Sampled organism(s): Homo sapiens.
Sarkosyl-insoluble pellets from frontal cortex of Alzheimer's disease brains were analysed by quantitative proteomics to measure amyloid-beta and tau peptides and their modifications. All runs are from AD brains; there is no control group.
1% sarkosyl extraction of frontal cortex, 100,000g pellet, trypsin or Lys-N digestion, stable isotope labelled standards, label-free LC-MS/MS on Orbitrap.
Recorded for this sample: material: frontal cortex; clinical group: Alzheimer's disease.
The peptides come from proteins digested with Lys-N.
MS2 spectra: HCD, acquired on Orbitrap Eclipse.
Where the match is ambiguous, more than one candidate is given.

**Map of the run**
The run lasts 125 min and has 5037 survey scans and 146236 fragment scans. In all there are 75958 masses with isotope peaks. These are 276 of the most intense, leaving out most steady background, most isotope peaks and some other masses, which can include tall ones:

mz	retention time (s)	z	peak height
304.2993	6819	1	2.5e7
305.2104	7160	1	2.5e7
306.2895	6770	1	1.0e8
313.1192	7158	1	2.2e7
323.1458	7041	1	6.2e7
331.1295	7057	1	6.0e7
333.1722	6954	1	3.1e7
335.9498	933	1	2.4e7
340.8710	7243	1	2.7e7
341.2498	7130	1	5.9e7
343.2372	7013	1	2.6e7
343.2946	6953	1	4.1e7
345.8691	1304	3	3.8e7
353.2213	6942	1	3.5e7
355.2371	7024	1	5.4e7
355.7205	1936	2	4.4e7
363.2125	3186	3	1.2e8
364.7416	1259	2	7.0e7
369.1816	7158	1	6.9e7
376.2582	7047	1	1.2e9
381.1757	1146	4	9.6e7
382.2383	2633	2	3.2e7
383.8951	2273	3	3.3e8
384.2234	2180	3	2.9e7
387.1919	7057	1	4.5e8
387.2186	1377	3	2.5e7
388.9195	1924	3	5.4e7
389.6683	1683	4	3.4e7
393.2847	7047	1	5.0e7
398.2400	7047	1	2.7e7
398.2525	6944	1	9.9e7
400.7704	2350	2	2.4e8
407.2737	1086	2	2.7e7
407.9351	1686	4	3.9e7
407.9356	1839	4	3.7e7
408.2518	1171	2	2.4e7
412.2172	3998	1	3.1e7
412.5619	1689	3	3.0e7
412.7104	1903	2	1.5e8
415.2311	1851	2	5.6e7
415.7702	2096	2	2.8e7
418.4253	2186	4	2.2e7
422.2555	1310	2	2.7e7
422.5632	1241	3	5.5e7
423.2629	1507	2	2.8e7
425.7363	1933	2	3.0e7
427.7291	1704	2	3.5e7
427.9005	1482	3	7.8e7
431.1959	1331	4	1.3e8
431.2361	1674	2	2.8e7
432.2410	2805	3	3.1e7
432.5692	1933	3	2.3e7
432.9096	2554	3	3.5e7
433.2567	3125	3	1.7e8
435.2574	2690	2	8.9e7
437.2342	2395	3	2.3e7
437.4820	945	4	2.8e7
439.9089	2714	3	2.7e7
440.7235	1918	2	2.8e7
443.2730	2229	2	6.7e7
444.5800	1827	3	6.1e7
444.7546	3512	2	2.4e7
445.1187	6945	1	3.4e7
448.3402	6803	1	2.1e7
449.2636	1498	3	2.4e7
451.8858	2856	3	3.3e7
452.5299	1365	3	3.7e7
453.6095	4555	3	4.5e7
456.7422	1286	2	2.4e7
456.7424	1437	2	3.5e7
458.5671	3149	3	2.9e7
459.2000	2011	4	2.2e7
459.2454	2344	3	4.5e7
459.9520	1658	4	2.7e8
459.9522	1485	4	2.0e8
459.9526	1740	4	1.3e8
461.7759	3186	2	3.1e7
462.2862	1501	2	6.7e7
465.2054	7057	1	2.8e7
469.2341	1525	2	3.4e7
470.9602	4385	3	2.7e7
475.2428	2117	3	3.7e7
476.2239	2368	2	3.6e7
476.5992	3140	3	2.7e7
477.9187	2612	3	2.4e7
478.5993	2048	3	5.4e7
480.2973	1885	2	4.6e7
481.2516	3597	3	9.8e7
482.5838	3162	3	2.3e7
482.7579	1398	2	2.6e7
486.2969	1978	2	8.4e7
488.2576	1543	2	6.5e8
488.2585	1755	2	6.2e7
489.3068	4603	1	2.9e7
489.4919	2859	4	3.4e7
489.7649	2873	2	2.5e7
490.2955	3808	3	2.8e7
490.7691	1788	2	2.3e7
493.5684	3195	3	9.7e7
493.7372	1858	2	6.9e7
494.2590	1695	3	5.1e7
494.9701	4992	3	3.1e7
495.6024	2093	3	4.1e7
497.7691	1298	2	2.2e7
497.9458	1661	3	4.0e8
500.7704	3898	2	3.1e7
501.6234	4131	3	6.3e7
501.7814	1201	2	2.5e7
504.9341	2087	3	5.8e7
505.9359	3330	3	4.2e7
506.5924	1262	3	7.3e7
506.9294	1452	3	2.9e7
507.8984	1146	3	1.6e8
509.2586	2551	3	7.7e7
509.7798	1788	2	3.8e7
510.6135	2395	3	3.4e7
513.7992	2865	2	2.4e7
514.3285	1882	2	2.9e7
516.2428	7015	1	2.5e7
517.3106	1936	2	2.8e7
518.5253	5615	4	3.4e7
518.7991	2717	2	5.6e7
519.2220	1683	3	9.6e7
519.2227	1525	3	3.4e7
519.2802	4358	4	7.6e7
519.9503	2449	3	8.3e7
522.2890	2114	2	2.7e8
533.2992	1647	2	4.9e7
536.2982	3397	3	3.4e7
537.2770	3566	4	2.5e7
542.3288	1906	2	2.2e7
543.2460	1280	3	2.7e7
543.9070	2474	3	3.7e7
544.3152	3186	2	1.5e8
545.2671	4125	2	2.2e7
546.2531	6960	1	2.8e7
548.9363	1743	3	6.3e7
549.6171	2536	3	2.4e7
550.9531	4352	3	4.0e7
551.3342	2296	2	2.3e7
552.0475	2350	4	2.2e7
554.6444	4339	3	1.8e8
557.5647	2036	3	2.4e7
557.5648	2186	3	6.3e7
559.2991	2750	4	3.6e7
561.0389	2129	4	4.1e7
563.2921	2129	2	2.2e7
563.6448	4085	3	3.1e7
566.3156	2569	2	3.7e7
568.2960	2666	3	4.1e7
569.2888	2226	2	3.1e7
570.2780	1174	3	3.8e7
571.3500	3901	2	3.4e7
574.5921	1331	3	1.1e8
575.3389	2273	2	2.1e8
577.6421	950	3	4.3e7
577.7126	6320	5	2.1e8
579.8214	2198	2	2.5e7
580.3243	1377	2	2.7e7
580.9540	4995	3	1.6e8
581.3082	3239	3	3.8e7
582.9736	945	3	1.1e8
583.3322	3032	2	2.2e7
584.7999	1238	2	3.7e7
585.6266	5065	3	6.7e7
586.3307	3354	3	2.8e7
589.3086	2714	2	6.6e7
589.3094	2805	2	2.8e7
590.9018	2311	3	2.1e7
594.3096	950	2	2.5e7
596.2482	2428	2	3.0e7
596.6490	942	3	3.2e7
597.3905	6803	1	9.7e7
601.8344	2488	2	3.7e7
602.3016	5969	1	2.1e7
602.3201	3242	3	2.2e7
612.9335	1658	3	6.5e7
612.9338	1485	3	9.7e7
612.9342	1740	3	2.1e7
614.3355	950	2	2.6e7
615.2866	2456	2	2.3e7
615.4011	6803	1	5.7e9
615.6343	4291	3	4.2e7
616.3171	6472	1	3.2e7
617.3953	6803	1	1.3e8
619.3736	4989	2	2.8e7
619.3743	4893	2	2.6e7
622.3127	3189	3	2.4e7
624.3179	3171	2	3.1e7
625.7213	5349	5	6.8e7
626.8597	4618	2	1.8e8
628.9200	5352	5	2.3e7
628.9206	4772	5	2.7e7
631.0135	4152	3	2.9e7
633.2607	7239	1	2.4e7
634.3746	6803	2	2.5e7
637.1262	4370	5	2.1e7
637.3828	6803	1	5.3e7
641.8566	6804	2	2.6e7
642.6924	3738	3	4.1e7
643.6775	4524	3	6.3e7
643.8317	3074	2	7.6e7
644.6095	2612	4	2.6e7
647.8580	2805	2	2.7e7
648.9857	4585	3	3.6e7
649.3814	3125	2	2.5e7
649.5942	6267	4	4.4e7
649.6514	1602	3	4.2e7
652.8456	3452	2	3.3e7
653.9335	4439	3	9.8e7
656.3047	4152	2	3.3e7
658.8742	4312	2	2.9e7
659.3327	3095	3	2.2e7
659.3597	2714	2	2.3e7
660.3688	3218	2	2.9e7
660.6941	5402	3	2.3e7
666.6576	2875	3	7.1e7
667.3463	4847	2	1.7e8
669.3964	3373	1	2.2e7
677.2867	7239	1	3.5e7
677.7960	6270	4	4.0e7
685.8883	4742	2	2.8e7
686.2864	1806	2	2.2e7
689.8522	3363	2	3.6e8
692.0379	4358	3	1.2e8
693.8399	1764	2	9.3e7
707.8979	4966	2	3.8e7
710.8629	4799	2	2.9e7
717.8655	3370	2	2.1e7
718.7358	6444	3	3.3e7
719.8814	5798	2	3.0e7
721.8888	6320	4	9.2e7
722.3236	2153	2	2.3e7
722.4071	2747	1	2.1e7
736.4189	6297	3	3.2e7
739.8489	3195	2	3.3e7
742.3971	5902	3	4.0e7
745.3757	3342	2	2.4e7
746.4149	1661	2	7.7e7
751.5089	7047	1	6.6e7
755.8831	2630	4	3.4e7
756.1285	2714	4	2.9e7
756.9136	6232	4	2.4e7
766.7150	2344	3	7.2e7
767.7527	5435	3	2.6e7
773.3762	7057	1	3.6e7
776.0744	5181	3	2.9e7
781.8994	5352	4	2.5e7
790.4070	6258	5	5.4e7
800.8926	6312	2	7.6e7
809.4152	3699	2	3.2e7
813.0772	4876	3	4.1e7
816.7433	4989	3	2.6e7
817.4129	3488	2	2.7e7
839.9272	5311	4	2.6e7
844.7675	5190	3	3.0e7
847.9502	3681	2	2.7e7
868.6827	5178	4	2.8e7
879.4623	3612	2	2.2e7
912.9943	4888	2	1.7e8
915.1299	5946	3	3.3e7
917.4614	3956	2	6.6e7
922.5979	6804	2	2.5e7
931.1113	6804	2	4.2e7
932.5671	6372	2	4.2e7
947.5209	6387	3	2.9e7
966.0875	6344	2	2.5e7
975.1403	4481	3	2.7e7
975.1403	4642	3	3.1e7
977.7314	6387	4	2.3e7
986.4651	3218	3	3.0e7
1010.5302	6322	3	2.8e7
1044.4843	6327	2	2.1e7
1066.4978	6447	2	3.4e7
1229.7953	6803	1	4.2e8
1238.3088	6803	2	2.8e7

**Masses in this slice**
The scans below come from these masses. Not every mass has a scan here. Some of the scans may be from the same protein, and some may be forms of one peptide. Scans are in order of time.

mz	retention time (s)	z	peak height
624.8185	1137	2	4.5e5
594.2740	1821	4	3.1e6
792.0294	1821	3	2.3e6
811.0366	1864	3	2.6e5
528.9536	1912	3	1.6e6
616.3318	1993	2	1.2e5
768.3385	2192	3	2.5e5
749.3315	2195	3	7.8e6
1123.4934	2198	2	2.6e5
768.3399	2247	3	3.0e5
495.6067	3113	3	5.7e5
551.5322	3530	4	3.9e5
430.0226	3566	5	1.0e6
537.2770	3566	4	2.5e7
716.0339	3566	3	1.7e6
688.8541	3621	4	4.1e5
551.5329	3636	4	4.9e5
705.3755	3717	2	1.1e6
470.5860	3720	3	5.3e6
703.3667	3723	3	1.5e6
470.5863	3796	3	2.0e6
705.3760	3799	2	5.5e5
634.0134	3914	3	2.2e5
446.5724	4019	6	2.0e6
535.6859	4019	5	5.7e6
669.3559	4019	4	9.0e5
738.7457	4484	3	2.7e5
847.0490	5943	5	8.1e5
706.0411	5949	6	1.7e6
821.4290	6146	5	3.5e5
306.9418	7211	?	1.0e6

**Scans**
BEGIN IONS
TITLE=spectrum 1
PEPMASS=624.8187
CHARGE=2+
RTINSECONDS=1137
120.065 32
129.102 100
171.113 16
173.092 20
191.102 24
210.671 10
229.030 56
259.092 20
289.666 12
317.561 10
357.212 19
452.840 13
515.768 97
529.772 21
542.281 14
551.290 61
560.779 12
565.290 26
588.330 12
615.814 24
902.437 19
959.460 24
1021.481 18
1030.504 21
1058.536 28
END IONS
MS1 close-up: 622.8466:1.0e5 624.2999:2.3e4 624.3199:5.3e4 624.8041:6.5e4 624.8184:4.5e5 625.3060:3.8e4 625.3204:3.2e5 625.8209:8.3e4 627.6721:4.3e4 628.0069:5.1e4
First choice: KVEEKSEEVAT
Estimated confidence: 0.99
Ions assigned: 120.065 y1, 191.102 y2, 357.212 b3, 959.460 b8, 1058.536 b9, 529.772 b9++, 565.290 b10++, 173.092 y2-H2O, 615.814 precursor-H2O++

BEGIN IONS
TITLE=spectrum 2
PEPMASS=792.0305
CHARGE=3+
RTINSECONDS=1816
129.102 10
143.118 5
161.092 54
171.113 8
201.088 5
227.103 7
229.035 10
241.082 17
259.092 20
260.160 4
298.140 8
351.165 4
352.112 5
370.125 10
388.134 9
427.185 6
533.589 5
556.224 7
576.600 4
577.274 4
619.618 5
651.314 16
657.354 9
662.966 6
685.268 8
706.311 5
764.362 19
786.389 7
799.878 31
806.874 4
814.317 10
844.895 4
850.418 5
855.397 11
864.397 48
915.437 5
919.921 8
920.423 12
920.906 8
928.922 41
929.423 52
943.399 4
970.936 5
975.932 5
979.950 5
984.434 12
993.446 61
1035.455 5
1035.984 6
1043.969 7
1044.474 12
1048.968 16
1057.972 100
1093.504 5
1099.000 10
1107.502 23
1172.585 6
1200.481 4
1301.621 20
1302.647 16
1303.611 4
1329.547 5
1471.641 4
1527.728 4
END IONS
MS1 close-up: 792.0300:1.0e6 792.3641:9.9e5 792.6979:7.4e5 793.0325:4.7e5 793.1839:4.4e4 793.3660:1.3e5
First choice: KKEAAEEKEEEPEAEEEEVAA
Estimated confidence: 0.99
Ions assigned: 161.092 y2, 260.160 y3, 129.102 b2++, 657.354 b6, 786.389 b7, 1172.585 b10, 1301.621 b11, 651.314 b11++, 1527.728 b13, 764.362 b13++, 799.878 b14++, 864.397 b15++, 928.922 b16++, 993.446 b17++, 1057.972 b18++, 1107.502 b19++, 855.397 b15-H2O++, 919.921 b16-H2O++, 920.423 b16-NH3++, 984.434 b17-H2O++, 1048.968 b18-H2O++, 1099.000 b19-NH3++, 143.118 VA-CO internal, 171.113 VA internal, 201.088 EA internal, 227.103 EP internal, 241.082 EE-H2O internal, 259.092 EE internal, 298.140 PEA internal, 370.125 EEE-H2O internal, 388.134 EEE internal, 427.185 EPEA internal, 556.224 PEAEE internal, 685.268 PEAEEE internal, 929.423 b16++ isotope

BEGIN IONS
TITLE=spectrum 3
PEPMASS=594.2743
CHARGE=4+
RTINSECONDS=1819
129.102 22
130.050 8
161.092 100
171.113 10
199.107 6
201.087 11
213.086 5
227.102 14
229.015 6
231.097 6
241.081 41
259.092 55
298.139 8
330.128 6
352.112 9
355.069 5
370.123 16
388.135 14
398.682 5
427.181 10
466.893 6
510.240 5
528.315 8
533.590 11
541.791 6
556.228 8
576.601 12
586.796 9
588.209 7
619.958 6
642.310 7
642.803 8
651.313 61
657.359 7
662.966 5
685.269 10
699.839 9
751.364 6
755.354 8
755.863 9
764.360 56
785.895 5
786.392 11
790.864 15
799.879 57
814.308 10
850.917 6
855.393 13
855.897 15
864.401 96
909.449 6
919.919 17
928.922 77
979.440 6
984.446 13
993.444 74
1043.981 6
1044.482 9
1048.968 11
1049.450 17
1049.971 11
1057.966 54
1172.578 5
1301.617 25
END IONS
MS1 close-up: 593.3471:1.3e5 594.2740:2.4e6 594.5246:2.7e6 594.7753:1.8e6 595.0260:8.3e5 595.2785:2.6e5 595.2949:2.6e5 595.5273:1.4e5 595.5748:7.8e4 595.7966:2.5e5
Same neutral mass as scan 2, in a different charge state and at about the same time. Shared peaks include scan 2's b11++, b13++, b14++, b15++, b16++, b17++, b18++ and y2.
First choice: KKEAAEEKEEEPEAEEEEVAA
Estimated confidence: 0.99
Ions assigned: 161.092 y2, 129.102 b2++, 528.315 b5, 657.359 b6, 786.392 b7, 1172.578 b10, 586.796 b10++, 1301.617 b11, 651.313 b11++, 699.839 b12++, 466.893 b12+++, 764.360 b13++, 799.879 b14++, 533.590 b14+++, 864.401 b15++, 576.601 b15+++, 928.922 b16++, 993.444 b17++, 1057.966 b18++, 642.310 b11-H2O++, 642.803 b11-NH3++, 755.354 b13-H2O++, 855.393 b15-H2O++, 919.919 b16-H2O++, 984.446 b17-H2O++, 1048.968 b18-H2O++, 1049.450 b18-NH3++, 171.113 VA internal, 199.107 EP-CO internal, 201.087 EA internal, 227.102 EP internal, 231.097 EE-CO internal, 241.081 EE-H2O internal, 259.092 EE internal, 298.139 PEA internal, 330.128 AEE internal, 370.123 EEE-H2O internal, 388.135 EEE internal, 427.181 EPEA internal, 556.228 PEAEE internal, 685.269 PEAEEE internal, 855.897 b15-H2O++ isotope

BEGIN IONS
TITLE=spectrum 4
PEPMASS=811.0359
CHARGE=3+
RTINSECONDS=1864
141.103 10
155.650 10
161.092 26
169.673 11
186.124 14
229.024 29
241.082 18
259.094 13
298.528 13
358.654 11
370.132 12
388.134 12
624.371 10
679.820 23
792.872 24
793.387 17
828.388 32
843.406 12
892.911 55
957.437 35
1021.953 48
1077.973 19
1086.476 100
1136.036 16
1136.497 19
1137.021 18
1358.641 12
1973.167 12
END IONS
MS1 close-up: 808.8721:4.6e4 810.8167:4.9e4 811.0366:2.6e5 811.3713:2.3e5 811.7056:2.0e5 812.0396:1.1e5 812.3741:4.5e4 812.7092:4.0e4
First choice: K(+57.02)KEAAEEKEEEPEAEEEEVAA
Estimated confidence: 0.40
Could also be: (+57.02)-KKEAAEEKEEEPEAEEEEVAA 0.35
The doubt is over which residue is modified.
Ions assigned, taking the likeliest candidate: 161.092 y2, 1358.641 b11, 679.820 b11++, 792.872 b13++, 828.388 b14++, 892.911 b15++, 957.437 b16++, 1021.953 b17++, 1086.476 b18++, 241.082 EE-H2O internal, 259.094 EE internal, 388.134 EEE internal

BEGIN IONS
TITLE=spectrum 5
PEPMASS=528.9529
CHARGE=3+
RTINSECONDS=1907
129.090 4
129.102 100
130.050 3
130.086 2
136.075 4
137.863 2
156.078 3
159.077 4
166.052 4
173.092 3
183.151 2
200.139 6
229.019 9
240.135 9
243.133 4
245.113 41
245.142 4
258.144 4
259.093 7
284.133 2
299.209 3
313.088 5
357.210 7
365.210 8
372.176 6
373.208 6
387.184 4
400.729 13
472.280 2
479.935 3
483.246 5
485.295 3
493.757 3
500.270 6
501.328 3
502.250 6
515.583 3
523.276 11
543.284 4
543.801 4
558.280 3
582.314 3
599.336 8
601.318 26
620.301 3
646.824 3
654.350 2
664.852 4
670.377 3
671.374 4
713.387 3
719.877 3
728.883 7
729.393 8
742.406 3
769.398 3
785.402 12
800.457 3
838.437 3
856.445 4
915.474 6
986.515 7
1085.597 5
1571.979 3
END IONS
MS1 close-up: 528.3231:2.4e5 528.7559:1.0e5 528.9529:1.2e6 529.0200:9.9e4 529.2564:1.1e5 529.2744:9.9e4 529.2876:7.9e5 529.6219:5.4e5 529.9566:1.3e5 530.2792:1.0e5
First choice: KEELVADAKVEKPE
Estimated confidence: 0.99
Ions assigned: 245.113 y2, 373.208 y3, 502.250 y4, 601.318 y5, 365.210 y6++, 800.457 y7, 400.729 y7++, 915.474 y8, 986.515 y9, 493.757 y9++, 728.883 y13++, 258.144 b2, 387.184 b3, 500.270 b4, 599.336 b5, 670.377 b6, 785.402 b7, 856.445 b8, 130.050 y1-H2O, 719.877 y13-H2O++, 240.135 b2-H2O, 483.246 b4-NH3, 582.314 b5-NH3, 838.437 b8-H2O, 523.276 precursor-NH3+++, 200.139 AK internal, 243.133 EL internal, 259.093 EE internal, 299.209 AKV internal, 357.210 KVE internal, 372.176 EEL internal

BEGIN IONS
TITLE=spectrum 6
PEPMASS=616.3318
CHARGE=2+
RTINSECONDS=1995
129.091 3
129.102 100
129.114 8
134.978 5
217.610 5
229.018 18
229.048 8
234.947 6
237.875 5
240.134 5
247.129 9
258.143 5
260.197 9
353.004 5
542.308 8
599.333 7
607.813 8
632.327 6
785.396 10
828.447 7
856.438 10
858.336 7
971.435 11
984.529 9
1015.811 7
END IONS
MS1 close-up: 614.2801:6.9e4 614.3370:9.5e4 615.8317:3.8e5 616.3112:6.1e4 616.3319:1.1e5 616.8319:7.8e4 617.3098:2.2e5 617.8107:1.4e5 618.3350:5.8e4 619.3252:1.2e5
First choice: KEELVADAKVE with an M+1 precursor
Estimated confidence: 0.99
Ions assigned: 247.129 y2, 632.327 y6, 258.143 b2, 599.333 b5, 785.396 b7, 856.438 b8, 984.529 b9, 542.308 b10++, 240.134 b2-H2O, 828.447 a8

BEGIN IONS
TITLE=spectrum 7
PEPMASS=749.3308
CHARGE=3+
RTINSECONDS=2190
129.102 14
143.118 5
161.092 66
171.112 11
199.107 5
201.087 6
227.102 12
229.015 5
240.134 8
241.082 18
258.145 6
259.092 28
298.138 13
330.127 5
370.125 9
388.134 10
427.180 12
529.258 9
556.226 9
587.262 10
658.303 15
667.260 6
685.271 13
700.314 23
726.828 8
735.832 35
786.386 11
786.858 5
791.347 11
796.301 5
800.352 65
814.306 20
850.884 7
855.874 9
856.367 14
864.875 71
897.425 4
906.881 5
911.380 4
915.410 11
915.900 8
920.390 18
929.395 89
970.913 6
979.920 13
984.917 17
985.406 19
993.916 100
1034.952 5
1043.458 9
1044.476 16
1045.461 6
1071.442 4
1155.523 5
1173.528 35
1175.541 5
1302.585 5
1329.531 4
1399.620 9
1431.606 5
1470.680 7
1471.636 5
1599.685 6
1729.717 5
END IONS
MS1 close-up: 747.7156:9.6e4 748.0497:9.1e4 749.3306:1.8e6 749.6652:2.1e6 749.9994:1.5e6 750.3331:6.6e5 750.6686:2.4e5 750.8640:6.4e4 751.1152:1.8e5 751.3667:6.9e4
Compared with scan 3, the neutral mass is about 128.10 Da lighter. Recurring here: that scan's y2. Moved by the same mass, divided by the ion's charge: that scan's b6 to 529.258 (b5 here), b7 to 658.303 (b6 here), b10 to 1044.476 (b9 here), b11 to 1173.528 (b10 here), b11++ to 587.262 (b10++ here).
First choice: KEAAEEKEEEPEAEEEEVAA
Estimated confidence: 0.99
Ions assigned: 161.092 y2, 258.145 b2, 529.258 b5, 658.303 b6, 1044.476 b9, 1173.528 b10, 587.262 b10++, 1399.620 b12, 700.314 b12++, 735.832 b13++, 1599.685 b14, 800.352 b14++, 864.875 b15++, 929.395 b16++, 993.916 b17++, 1043.458 b18++, 240.134 b2-H2O, 897.425 b8-H2O, 1155.523 b10-H2O, 726.828 b13-H2O++, 791.347 b14-H2O++, 855.874 b15-H2O++, 856.367 b15-NH3++, 920.390 b16-H2O++, 984.917 b17-H2O++, 985.406 b17-NH3++, 143.118 VA-CO internal, 171.112 VA internal, 199.107 EP-CO internal, 201.087 EA internal, 227.102 EP internal, 241.082 EE-H2O internal, 259.092 EE internal, 298.138 PEA internal, 330.127 AEE internal, 370.125 EEE-H2O internal, 388.134 EEE internal, 427.180 EPEA internal, 556.226 PEAEE internal

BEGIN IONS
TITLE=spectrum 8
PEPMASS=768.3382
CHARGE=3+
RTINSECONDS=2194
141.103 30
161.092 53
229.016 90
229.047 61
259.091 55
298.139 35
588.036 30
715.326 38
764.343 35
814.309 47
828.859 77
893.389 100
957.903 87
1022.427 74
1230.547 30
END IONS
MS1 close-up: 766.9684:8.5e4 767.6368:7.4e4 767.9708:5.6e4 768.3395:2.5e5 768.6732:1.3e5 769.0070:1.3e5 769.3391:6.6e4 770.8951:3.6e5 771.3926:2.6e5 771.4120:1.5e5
First choice: K(+57.02)EAAEEKEEEPEAEEEEVAA
Estimated confidence: 0.10
Could also be: KE(+57.02)AAEEKEEEPEAEEEEVAA 0.05; KEAAE(+57.02)EKEEEPEAEEEEVAA 0.05; KEAAEE(+57.02)KEEEPEAEEEEVAA 0.05
The doubt is over which residue is modified.
Ions assigned, taking the likeliest candidate: 161.092 y2, 715.326 b6, 1230.547 b10, 764.343 b13++, 828.859 b14++, 893.389 b15++, 957.903 b16++, 1022.427 b17++, 298.139 b2-NH3, 259.091 EE internal

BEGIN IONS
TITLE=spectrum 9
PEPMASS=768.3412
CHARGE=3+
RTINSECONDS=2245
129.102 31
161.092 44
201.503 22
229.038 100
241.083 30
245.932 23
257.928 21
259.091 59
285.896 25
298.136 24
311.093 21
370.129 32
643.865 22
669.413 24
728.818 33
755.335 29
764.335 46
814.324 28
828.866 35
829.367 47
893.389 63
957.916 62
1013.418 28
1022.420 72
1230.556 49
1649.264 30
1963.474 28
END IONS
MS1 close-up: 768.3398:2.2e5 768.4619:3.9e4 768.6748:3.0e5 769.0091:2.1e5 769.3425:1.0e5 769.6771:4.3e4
First choice: none found

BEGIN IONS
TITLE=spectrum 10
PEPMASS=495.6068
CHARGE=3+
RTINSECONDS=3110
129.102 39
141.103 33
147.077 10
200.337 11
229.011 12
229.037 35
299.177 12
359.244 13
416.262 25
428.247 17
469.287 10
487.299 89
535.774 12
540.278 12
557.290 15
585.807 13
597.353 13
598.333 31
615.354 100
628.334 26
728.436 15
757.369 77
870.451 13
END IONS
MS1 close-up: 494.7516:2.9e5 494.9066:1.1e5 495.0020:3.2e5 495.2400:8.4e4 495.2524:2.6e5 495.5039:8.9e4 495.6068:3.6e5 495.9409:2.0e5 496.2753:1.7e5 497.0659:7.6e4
First choice: KE(+57.02)IEAEIQALRQ
Estimated confidence: 0.50
Could also be: (+57.02)-KEIEAEIQALRQ 0.10; KEIE(+57.02)AEIQALRQ 0.10
The doubt is over which residue is modified.
Ions assigned, taking the likeliest candidate: 147.077 y1, 416.262 y3, 487.299 y4, 615.354 y5, 728.436 y6, 428.247 b3, 557.290 b4, 628.334 b5, 757.369 b6, 870.451 b7, 469.287 y4-H2O, 598.333 y5-NH3

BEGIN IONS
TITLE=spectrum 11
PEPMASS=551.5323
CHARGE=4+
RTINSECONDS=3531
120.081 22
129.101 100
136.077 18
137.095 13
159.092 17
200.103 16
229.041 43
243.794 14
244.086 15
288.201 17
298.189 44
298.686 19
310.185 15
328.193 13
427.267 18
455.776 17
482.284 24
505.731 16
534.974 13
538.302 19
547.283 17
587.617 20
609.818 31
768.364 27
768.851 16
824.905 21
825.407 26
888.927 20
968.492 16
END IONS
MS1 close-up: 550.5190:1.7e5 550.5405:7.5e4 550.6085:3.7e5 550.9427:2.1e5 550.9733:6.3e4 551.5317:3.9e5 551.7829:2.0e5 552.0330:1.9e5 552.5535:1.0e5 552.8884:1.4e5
First choice: KAQVQLDSDHLEEDIH(+57.02)RL
Estimated confidence: 0.75
Ions assigned: 288.201 y2, 482.284 y3, 298.189 y4++, 968.492 y7, 609.818 y9++, 768.364 y12++, 824.905 y13++, 888.927 y14++, 328.193 b3, 427.267 b4, 310.185 b3-H2O, 538.302 b5-NH3, 547.283 precursor-NH3++++, 200.103 AQ internal, 825.407 y13++ isotope

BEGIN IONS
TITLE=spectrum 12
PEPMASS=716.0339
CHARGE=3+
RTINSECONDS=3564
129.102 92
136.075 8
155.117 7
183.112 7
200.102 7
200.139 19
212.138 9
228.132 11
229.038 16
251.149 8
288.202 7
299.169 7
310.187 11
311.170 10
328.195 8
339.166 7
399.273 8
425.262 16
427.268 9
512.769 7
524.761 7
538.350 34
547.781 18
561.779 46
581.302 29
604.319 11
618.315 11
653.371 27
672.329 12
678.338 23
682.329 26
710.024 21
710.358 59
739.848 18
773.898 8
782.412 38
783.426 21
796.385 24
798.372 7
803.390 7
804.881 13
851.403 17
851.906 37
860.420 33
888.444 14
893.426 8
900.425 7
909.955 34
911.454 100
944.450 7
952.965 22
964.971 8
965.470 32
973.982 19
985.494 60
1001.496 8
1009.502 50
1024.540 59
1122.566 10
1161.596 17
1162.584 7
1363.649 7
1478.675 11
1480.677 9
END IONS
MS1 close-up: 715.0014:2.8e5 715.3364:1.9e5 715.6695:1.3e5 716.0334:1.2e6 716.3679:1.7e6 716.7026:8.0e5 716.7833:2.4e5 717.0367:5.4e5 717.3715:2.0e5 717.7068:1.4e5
First choice: KAQVQLDSDHLEEDIHRL
Estimated confidence: 0.99
Ions assigned: 288.202 y2, 425.262 y3, 538.350 y4, 653.371 y5, 782.412 y6, 911.454 y7, 1024.540 y8, 512.769 y8++, 1161.596 y9, 581.302 y9++, 1363.649 y11, 682.329 y11++, 1478.675 y12, 739.848 y12++, 796.385 y13++, 860.420 y14++, 909.955 y15++, 973.982 y16++, 1009.502 y17++, 200.139 b2, 328.195 b3, 427.268 b4, 783.426 b7, 985.494 b9, 1122.566 b10, 561.779 b10++, 618.315 b11++, 804.881 b14++, 851.403 y14-H2O++, 851.906 y14-NH3++, 964.971 y16-H2O++, 965.470 y16-NH3++, 183.112 b2-NH3, 310.187 b3-H2O, 311.170 b3-NH3, 399.273 a4, 710.024 precursor-H2O+++, 710.358 precursor-NH3+++, 200.102 AQ internal, 228.132 QV internal, 251.149 HL internal, 299.169 AQV internal

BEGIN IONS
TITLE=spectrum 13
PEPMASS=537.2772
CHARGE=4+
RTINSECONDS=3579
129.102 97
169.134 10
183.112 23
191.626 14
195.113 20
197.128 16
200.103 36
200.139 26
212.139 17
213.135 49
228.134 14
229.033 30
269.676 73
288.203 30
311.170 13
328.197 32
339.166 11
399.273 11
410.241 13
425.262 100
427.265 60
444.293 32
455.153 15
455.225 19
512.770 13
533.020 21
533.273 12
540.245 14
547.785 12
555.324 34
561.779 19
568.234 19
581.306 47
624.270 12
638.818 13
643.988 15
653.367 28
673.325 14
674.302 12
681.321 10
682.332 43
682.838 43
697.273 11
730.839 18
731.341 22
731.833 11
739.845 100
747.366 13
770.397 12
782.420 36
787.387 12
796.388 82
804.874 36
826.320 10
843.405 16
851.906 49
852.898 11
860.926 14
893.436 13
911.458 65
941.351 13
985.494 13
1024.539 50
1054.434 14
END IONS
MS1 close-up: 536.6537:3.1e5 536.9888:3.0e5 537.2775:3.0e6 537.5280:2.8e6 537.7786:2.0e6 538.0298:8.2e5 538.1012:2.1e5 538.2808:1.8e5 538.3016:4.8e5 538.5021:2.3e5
The same neutral mass as scan 12, in a different charge state and at about the same time. Shared peaks include that scan's y6, y7, y8, y8++, y9++, y11++, y12++ and y13++.
First choice: KAQVQLDSDHLEEDIHRL
Estimated confidence: 0.99
Ions assigned: 288.203 y2, 425.262 y3, 213.135 y3++, 269.676 y4++, 653.367 y5, 782.420 y6, 911.458 y7, 1024.539 y8, 512.770 y8++, 581.306 y9++, 638.818 y10++, 682.332 y11++, 455.225 y11+++, 739.845 y12++, 796.388 y13++, 200.139 b2, 328.197 b3, 427.265 b4, 555.324 b5, 985.494 b9, 561.779 b10++, 682.838 b12++, 747.366 b13++, 804.874 b14++, 893.436 y7-H2O, 730.839 y12-H2O++, 731.341 y12-NH3++, 787.387 y13-H2O++, 851.906 y14-NH3++, 183.112 b2-NH3, 311.170 b3-NH3, 410.241 b4-NH3, 852.898 b15-NH3++, 399.273 a4, 533.020 precursor-NH3++++, 200.103 AQ internal, 228.134 QV internal, 455.153 DSDH internal, 533.273 precursor-NH3++++ isotope

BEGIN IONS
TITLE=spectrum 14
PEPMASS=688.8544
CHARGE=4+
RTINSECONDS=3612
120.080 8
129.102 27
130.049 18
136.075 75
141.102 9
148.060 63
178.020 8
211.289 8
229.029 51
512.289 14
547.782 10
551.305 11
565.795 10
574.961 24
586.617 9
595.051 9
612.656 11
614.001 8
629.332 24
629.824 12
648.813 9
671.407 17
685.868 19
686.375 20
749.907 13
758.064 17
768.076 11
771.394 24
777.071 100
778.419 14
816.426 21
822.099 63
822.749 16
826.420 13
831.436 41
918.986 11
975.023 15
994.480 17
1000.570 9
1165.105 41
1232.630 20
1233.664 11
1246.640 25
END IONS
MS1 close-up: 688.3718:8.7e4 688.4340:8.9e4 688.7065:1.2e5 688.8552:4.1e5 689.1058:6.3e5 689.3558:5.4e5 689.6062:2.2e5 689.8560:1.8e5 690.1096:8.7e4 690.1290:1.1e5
First choice: KLSRSNEK(+57.02)EQLQGLNDRFAGYIE
Estimated confidence: 0.15
Could also be: KLSRSNE(+57.02)KEQLQGLNDRFAGYIE 0.10; KLSRSNEKE(+57.02)QLQGLNDRFAGYIE 0.10
The doubt is over which residue is modified.
Ions assigned, taking the likeliest candidate: 148.060 y1, 1000.570 b8, 629.332 b10++, 685.868 b11++, 749.907 b12++, 778.419 b13++, 758.064 b19+++, 1165.105 b20++, 777.071 b20+++, 1246.640 b21++, 831.436 b21+++, 130.049 y1-H2O, 120.080 imm F, 136.075 imm Y, 686.375 b11++ isotope

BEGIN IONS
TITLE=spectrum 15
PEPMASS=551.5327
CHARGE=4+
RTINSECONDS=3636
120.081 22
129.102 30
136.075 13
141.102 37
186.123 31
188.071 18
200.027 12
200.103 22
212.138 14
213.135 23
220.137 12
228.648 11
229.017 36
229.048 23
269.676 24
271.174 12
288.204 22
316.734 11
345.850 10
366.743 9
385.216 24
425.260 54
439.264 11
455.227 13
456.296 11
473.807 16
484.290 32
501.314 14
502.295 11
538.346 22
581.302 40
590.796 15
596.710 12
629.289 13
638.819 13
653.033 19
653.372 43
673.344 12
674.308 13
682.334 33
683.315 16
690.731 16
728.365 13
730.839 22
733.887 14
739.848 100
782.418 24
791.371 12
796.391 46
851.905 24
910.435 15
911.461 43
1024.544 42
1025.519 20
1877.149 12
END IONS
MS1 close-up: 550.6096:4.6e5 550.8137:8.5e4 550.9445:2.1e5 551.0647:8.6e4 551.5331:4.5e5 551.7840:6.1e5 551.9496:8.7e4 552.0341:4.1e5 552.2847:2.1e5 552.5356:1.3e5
Compared with scan 12, this peptide measures about 57.02 Da heavier. Shared peaks include that scan's y5, y6, y7, y8, y9++, y11++, y12++ and y13++. Shifted by that mass: scan 12's b3 to 385.216, b4 to 484.290.
First choice: (+57.02)-KAQVQLDSDHLEEDIHRL
Estimated confidence: 0.65
Could also be: K(+57.02)AQVQLDSDHLEEDIHRL 0.25
The doubt is over which residue is modified.
Ions assigned, taking the likeliest candidate: 288.204 y2, 425.260 y3, 213.135 y3++, 538.346 y4, 269.676 y4++, 653.372 y5, 782.418 y6, 911.461 y7, 1024.544 y8, 581.302 y9++, 638.819 y10++, 682.334 y11++, 455.227 y11+++, 739.848 y12++, 796.391 y13++, 673.344 y17+++, 186.123 b1, 385.216 b3, 484.290 b4, 271.174 y2-NH3, 730.839 y12-H2O++, 851.905 y14-NH3++, 120.081 b2-H2O++, 456.296 a4, 200.103 AQ internal

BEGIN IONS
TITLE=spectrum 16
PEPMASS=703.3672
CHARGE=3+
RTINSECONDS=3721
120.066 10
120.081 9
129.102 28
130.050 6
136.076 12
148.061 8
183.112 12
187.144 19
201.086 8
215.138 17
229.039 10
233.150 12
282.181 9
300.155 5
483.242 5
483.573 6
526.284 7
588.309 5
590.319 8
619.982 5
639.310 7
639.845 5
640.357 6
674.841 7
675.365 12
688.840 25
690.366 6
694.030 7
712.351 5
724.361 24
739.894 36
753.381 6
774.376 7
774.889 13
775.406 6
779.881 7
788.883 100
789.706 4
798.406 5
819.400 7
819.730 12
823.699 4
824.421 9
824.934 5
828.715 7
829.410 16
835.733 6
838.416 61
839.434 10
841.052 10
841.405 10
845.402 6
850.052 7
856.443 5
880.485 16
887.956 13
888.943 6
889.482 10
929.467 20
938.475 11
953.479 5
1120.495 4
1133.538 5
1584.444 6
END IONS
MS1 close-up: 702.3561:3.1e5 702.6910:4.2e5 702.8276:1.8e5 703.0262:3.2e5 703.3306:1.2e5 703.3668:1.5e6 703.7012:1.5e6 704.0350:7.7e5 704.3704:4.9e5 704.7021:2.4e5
First choice: KKAES(+79.97)PVKEEAVAEVVTIT
Estimated confidence: 0.80
Ions assigned: 120.066 y1, 233.150 y2, 129.102 b2++, 639.310 b11++, 688.840 b12++, 724.361 b13++, 788.883 b14++, 838.416 b15++, 887.956 b16++, 938.475 b17++, 215.138 y2-H2O, 590.319 b11-H3PO4++, 739.894 b14-H3PO4++, 779.881 b14-H2O++, 829.410 b15-H2O++, 889.482 b17-H3PO4++, 929.467 b17-H2O++, 201.086 AE internal, 300.155 EAV internal

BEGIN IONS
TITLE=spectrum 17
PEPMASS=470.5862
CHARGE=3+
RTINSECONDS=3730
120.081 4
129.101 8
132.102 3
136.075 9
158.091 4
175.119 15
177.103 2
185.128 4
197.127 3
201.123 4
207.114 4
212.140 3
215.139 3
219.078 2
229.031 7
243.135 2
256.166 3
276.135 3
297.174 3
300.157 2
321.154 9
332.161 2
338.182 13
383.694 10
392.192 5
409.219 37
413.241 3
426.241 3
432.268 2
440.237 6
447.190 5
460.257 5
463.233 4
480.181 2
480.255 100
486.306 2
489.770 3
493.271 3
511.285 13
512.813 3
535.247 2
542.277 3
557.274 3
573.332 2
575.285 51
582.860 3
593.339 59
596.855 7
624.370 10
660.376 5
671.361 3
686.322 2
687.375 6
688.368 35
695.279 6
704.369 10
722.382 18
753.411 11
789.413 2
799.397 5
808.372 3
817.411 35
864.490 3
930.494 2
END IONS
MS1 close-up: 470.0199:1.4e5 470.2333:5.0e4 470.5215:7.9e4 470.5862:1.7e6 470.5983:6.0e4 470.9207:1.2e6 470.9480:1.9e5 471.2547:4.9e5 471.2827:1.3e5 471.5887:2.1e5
First choice: KM(+15.99)ALDIEIAAYR
Estimated confidence: 0.99
Ions assigned: 175.119 y1, 338.182 y2, 409.219 y3, 480.255 y4, 593.339 y5, 297.174 y5++, 722.382 y6, 276.135 b2, 460.257 b4, 575.285 b5, 688.368 b6, 817.411 b7, 930.494 b8, 158.091 y1-NH3, 321.154 y2-NH3, 392.192 y3-NH3, 463.233 y4-NH3, 704.369 y6-H2O, 212.140 b2-CH4SO, 511.285 b5-CH4SO, 557.274 b5-H2O, 624.370 b6-CH4SO, 753.411 b7-CH4SO, 799.397 b7-H2O, 660.376 a6, 789.413 a7, 185.128 AL internal, 215.139 IE-CO internal, 219.078 M(+15.99)A internal, 243.135 IE internal, 256.166 IAA internal, 300.157 ALD internal, 332.161 M(+15.99)AL internal, 413.241 ALDI internal, 447.190 M(+15.99)ALD internal, 136.075 imm Y

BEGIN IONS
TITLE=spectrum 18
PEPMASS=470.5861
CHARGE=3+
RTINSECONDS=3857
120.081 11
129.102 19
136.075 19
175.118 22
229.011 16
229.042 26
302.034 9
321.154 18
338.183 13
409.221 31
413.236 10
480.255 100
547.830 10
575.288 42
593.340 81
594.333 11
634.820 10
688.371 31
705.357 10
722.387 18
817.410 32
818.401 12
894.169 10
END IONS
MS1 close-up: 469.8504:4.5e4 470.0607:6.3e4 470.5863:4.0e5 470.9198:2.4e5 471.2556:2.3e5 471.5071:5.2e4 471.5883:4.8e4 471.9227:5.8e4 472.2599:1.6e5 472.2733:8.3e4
The same precursor as scan 17, but 2 min later. Recurring here: that scan's b6, b7, y1, y2, y3, y4, y5 and y6.
First choice: KM(+15.99)ALDIEIAAYR
Estimated confidence: 0.99
Ions assigned: 175.118 y1, 338.183 y2, 409.221 y3, 480.255 y4, 593.340 y5, 722.387 y6, 575.288 b5, 688.371 b6, 817.410 b7, 321.154 y2-NH3, 705.357 y6-NH3, 136.075 imm Y

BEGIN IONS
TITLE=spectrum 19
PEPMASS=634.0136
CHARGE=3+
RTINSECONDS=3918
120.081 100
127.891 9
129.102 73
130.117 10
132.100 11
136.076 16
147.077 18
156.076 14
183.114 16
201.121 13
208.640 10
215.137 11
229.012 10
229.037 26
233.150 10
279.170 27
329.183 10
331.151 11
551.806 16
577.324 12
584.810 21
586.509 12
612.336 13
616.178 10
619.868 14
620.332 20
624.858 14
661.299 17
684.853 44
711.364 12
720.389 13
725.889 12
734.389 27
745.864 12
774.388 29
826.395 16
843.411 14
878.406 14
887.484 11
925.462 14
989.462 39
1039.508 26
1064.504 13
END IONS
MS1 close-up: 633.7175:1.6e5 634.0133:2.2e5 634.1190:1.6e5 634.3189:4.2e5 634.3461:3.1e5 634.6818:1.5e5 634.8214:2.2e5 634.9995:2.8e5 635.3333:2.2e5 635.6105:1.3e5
First choice: KAESPVKEEAVAEVVTIT
Estimated confidence: 0.90
Ions assigned: 233.150 y2, 329.183 b3, 612.336 b6, 584.810 b11++, 620.332 b12++, 684.853 b13++, 734.389 b14++, 215.137 y2-H2O, 183.114 b2-NH3

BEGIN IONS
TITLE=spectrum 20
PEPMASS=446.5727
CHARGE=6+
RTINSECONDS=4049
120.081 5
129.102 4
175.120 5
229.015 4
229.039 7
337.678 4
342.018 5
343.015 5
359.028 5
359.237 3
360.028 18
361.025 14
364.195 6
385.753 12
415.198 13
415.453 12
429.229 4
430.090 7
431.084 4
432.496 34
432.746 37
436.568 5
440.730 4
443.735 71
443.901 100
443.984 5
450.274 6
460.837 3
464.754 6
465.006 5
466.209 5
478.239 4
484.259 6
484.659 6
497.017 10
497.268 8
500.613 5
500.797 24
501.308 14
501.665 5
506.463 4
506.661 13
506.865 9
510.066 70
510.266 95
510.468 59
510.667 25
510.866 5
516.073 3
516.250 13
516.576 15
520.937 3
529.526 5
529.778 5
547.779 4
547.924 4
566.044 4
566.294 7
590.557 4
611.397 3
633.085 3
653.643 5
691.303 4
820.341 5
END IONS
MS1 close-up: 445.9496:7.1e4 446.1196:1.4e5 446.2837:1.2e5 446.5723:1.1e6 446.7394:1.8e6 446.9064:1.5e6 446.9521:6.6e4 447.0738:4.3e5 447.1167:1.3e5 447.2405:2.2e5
First choice: KERFEEEARLRDDTEAAIRALR
Estimated confidence: 0.90
Ions assigned: 175.120 y1, 359.237 y3, 385.753 y7++, 450.274 y8++, 500.797 y9++, 500.613 y13+++, 611.397 y5-NH3, 466.209 b7-NH3++, 443.735 precursor-NH3^6, 120.081 imm F, 443.901 precursor-NH3^6 isotope

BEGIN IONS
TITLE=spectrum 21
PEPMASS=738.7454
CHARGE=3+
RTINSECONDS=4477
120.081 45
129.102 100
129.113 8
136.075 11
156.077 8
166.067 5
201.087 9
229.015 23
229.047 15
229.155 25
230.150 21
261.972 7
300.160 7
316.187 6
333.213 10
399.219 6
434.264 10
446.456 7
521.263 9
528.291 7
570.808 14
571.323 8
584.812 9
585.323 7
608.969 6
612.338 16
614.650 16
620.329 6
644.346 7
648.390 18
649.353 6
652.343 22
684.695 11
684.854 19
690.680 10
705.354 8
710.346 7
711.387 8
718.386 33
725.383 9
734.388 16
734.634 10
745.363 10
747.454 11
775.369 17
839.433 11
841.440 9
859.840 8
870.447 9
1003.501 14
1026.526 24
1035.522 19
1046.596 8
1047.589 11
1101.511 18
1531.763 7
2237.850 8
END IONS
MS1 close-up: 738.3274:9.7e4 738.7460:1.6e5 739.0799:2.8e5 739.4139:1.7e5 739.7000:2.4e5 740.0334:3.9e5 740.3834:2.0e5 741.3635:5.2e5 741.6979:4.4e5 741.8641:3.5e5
Against scan 19, this peptide measures about 314.20 Da heavier. Recurring here: scan 19's b6, b11++, b12++, b13++ and b14++.
First choice: KAESPVKEEAVAEVVTITKSV
Estimated confidence: 0.90
Ions assigned: 333.213 y3, 434.264 y4, 648.390 y6, 747.454 y7, 1046.596 y10, 612.338 b6, 584.812 b11++, 620.329 b12++, 684.854 b13++, 734.388 b14++, 316.187 y3-NH3, 725.383 b14-H2O++

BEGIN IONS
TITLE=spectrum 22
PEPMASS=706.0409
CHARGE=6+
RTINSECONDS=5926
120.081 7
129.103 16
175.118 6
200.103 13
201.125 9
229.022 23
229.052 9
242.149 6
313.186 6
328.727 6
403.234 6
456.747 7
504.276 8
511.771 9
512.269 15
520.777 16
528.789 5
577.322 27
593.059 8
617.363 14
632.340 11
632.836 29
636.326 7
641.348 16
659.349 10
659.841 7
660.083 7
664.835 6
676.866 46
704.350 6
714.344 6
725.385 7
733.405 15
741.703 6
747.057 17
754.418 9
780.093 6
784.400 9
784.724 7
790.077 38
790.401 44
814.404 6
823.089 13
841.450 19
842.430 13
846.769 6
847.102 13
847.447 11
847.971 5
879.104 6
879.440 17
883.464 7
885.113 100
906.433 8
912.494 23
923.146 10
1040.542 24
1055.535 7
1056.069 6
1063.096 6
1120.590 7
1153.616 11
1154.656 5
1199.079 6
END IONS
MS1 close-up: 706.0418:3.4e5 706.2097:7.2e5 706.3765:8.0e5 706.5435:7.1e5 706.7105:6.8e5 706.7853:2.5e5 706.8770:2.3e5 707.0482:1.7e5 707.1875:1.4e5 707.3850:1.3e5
First choice: KKVQSLQDEVAFLRSNHEEEVADLLAQIQASHITVER
Estimated confidence: 0.99
Ions assigned: 175.118 y1, 403.234 y3, 504.276 y4, 617.363 y5, 754.418 y6, 841.450 y7, 912.494 y8, 456.747 y8++, 1040.542 y9, 520.777 y9++, 1153.616 y10, 577.322 y10++, 641.348 y11++, 676.866 y12++, 733.405 y13++, 129.103 b2++, 528.789 b9++, 1055.535 b18++, 747.057 b19+++, 790.077 b20+++, 823.089 b21+++, 846.769 b22+++, 885.113 b23+++, 511.771 y9-H2O++, 512.269 y9-NH3++, 632.340 y11-H2O++, 632.836 y11-NH3++, 200.103 AQ internal, 201.125 SL internal, 242.149 LQ internal, 313.186 LAQ internal, 120.081 imm F, 847.102 b22+++ isotope

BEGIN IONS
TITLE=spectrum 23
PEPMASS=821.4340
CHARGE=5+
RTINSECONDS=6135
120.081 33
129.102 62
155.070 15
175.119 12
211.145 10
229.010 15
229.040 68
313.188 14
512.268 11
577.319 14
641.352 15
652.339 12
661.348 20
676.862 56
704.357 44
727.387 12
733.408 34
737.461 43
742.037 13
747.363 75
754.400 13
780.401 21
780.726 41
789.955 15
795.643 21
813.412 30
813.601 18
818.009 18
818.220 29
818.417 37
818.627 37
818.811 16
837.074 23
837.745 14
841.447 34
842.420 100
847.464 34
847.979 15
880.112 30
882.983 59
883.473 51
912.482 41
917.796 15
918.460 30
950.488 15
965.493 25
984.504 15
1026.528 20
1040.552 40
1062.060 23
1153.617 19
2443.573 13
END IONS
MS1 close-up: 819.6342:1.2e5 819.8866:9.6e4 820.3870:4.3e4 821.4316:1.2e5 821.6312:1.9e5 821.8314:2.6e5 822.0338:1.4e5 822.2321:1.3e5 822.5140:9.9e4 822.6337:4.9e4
Against scan 22, this peptide measures about 128.07 Da lighter. Shared peaks include scan 22's y7, y8, y9, y10, y10++, y11++, y12++ and y13++. Moved by the same mass, divided by the ion's charge: that scan's b19+++ to 704.357 (b18+++ here), b21+++ to 780.401 (b20+++ here), b23+++ to 842.420 (b22+++ here).
First choice: KVQSLQDEVAFLRSNHEEEVADLLAQIQASHITVER
Estimated confidence: 0.90
Ions assigned: 175.119 y1, 841.447 y7, 912.482 y8, 1040.552 y9, 1153.617 y10, 577.319 y10++, 641.352 y11++, 676.862 y12++, 733.408 y13++, 789.955 y14++, 847.464 y15++, 882.983 y16++, 661.348 b17+++, 704.357 b18+++, 747.363 b19+++, 780.401 b20+++, 842.420 b22+++, 880.112 b23+++, 917.796 b24+++, 512.268 y9-NH3++, 211.145 b2-NH3, 918.460 b16-NH3++, 818.009 precursor-NH3^5, 1026.528 precursor++++, 313.188 LAQ internal, 120.081 imm F

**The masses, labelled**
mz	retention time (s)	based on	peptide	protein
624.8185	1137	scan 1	KVEEKSEEVAT	NEFM
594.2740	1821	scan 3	KKEAAEEKEEEPEAEEEEVAA	NEFM
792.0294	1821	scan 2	KKEAAEEKEEEPEAEEEEVAA	NEFM
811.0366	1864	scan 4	K(+57.02)KEAAEEKEEEPEAEEEEVAA (only a guess)	NEFM, if the peptide is right
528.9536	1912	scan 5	KEELVADAKVEKPE	NEFM
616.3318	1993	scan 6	KEELVADAKVE with an M+1 precursor	NEFM
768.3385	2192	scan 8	K(+57.02)EAAEEKEEEPEAEEEEVAA (only a guess)	NEFM, if the peptide is right
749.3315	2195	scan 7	KEAAEEKEEEPEAEEEEVAA	NEFM
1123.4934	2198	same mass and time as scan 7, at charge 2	KEAAEEKEEEPEAEEEEVAA	NEFM
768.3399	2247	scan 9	unknown	-
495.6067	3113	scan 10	KE(+57.02)IEAEIQALRQ (only a guess)	NEFM, if the peptide is right
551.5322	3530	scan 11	KAQVQLDSDHLEEDIH(+57.02)RL (uncertain)	NEFM, if the peptide is right
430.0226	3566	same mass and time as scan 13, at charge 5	KAQVQLDSDHLEEDIHRL	NEFM
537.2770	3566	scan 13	KAQVQLDSDHLEEDIHRL	NEFM
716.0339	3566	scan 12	KAQVQLDSDHLEEDIHRL	NEFM
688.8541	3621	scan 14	KLSRSNEK(+57.02)EQLQGLNDRFAGYIE (only a guess)	NEFM, if the peptide is right
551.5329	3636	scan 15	(+57.02)-KAQVQLDSDHLEEDIHRL (site uncertain)	NEFM
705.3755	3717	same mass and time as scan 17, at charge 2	KM(+15.99)ALDIEIAAYR	NEFM (or a close relative)
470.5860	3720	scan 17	KM(+15.99)ALDIEIAAYR	NEFM (or a close relative)
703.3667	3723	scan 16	KKAES(+79.97)PVKEEAVAEVVTIT (uncertain)	NEFM, if the peptide is right
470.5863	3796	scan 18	KM(+15.99)ALDIEIAAYR	NEFM (or a close relative)
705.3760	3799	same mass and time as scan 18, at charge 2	KM(+15.99)ALDIEIAAYR	NEFM (or a close relative)
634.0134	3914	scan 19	KAESPVKEEAVAEVVTIT	NEFM
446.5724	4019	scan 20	KERFEEEARLRDDTEAAIRALR	NEFM
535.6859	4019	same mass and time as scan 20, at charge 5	KERFEEEARLRDDTEAAIRALR	NEFM
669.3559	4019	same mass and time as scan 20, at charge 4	KERFEEEARLRDDTEAAIRALR	NEFM
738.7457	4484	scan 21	KAESPVKEEAVAEVVTITKSV	NEFM
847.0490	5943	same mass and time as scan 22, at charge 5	KKVQSLQDEVAFLRSNHEEEVADLLAQIQASHITVER	NEFM
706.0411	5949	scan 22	KKVQSLQDEVAFLRSNHEEEVADLLAQIQASHITVER	NEFM
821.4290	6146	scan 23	KVQSLQDEVAFLRSNHEEEVADLLAQIQASHITVER	NEFM
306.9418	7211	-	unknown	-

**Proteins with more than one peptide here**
- Scans 1, 2, 3, 5, 6, 7, 12, 13, 15, 17, 18, 19, 20, 21, 22 and 23: 12 peptides of Neurofilament medium polypeptide (NEFM, P07197). These scans cover residues 168-207, 222-258, 391-402, 488-508, 587-611 and 733-753 of its 916 residues. 1 of the peptides could also come from a close relative. Scans 4, 8, 10, 11, 14 and 16 may belong here too.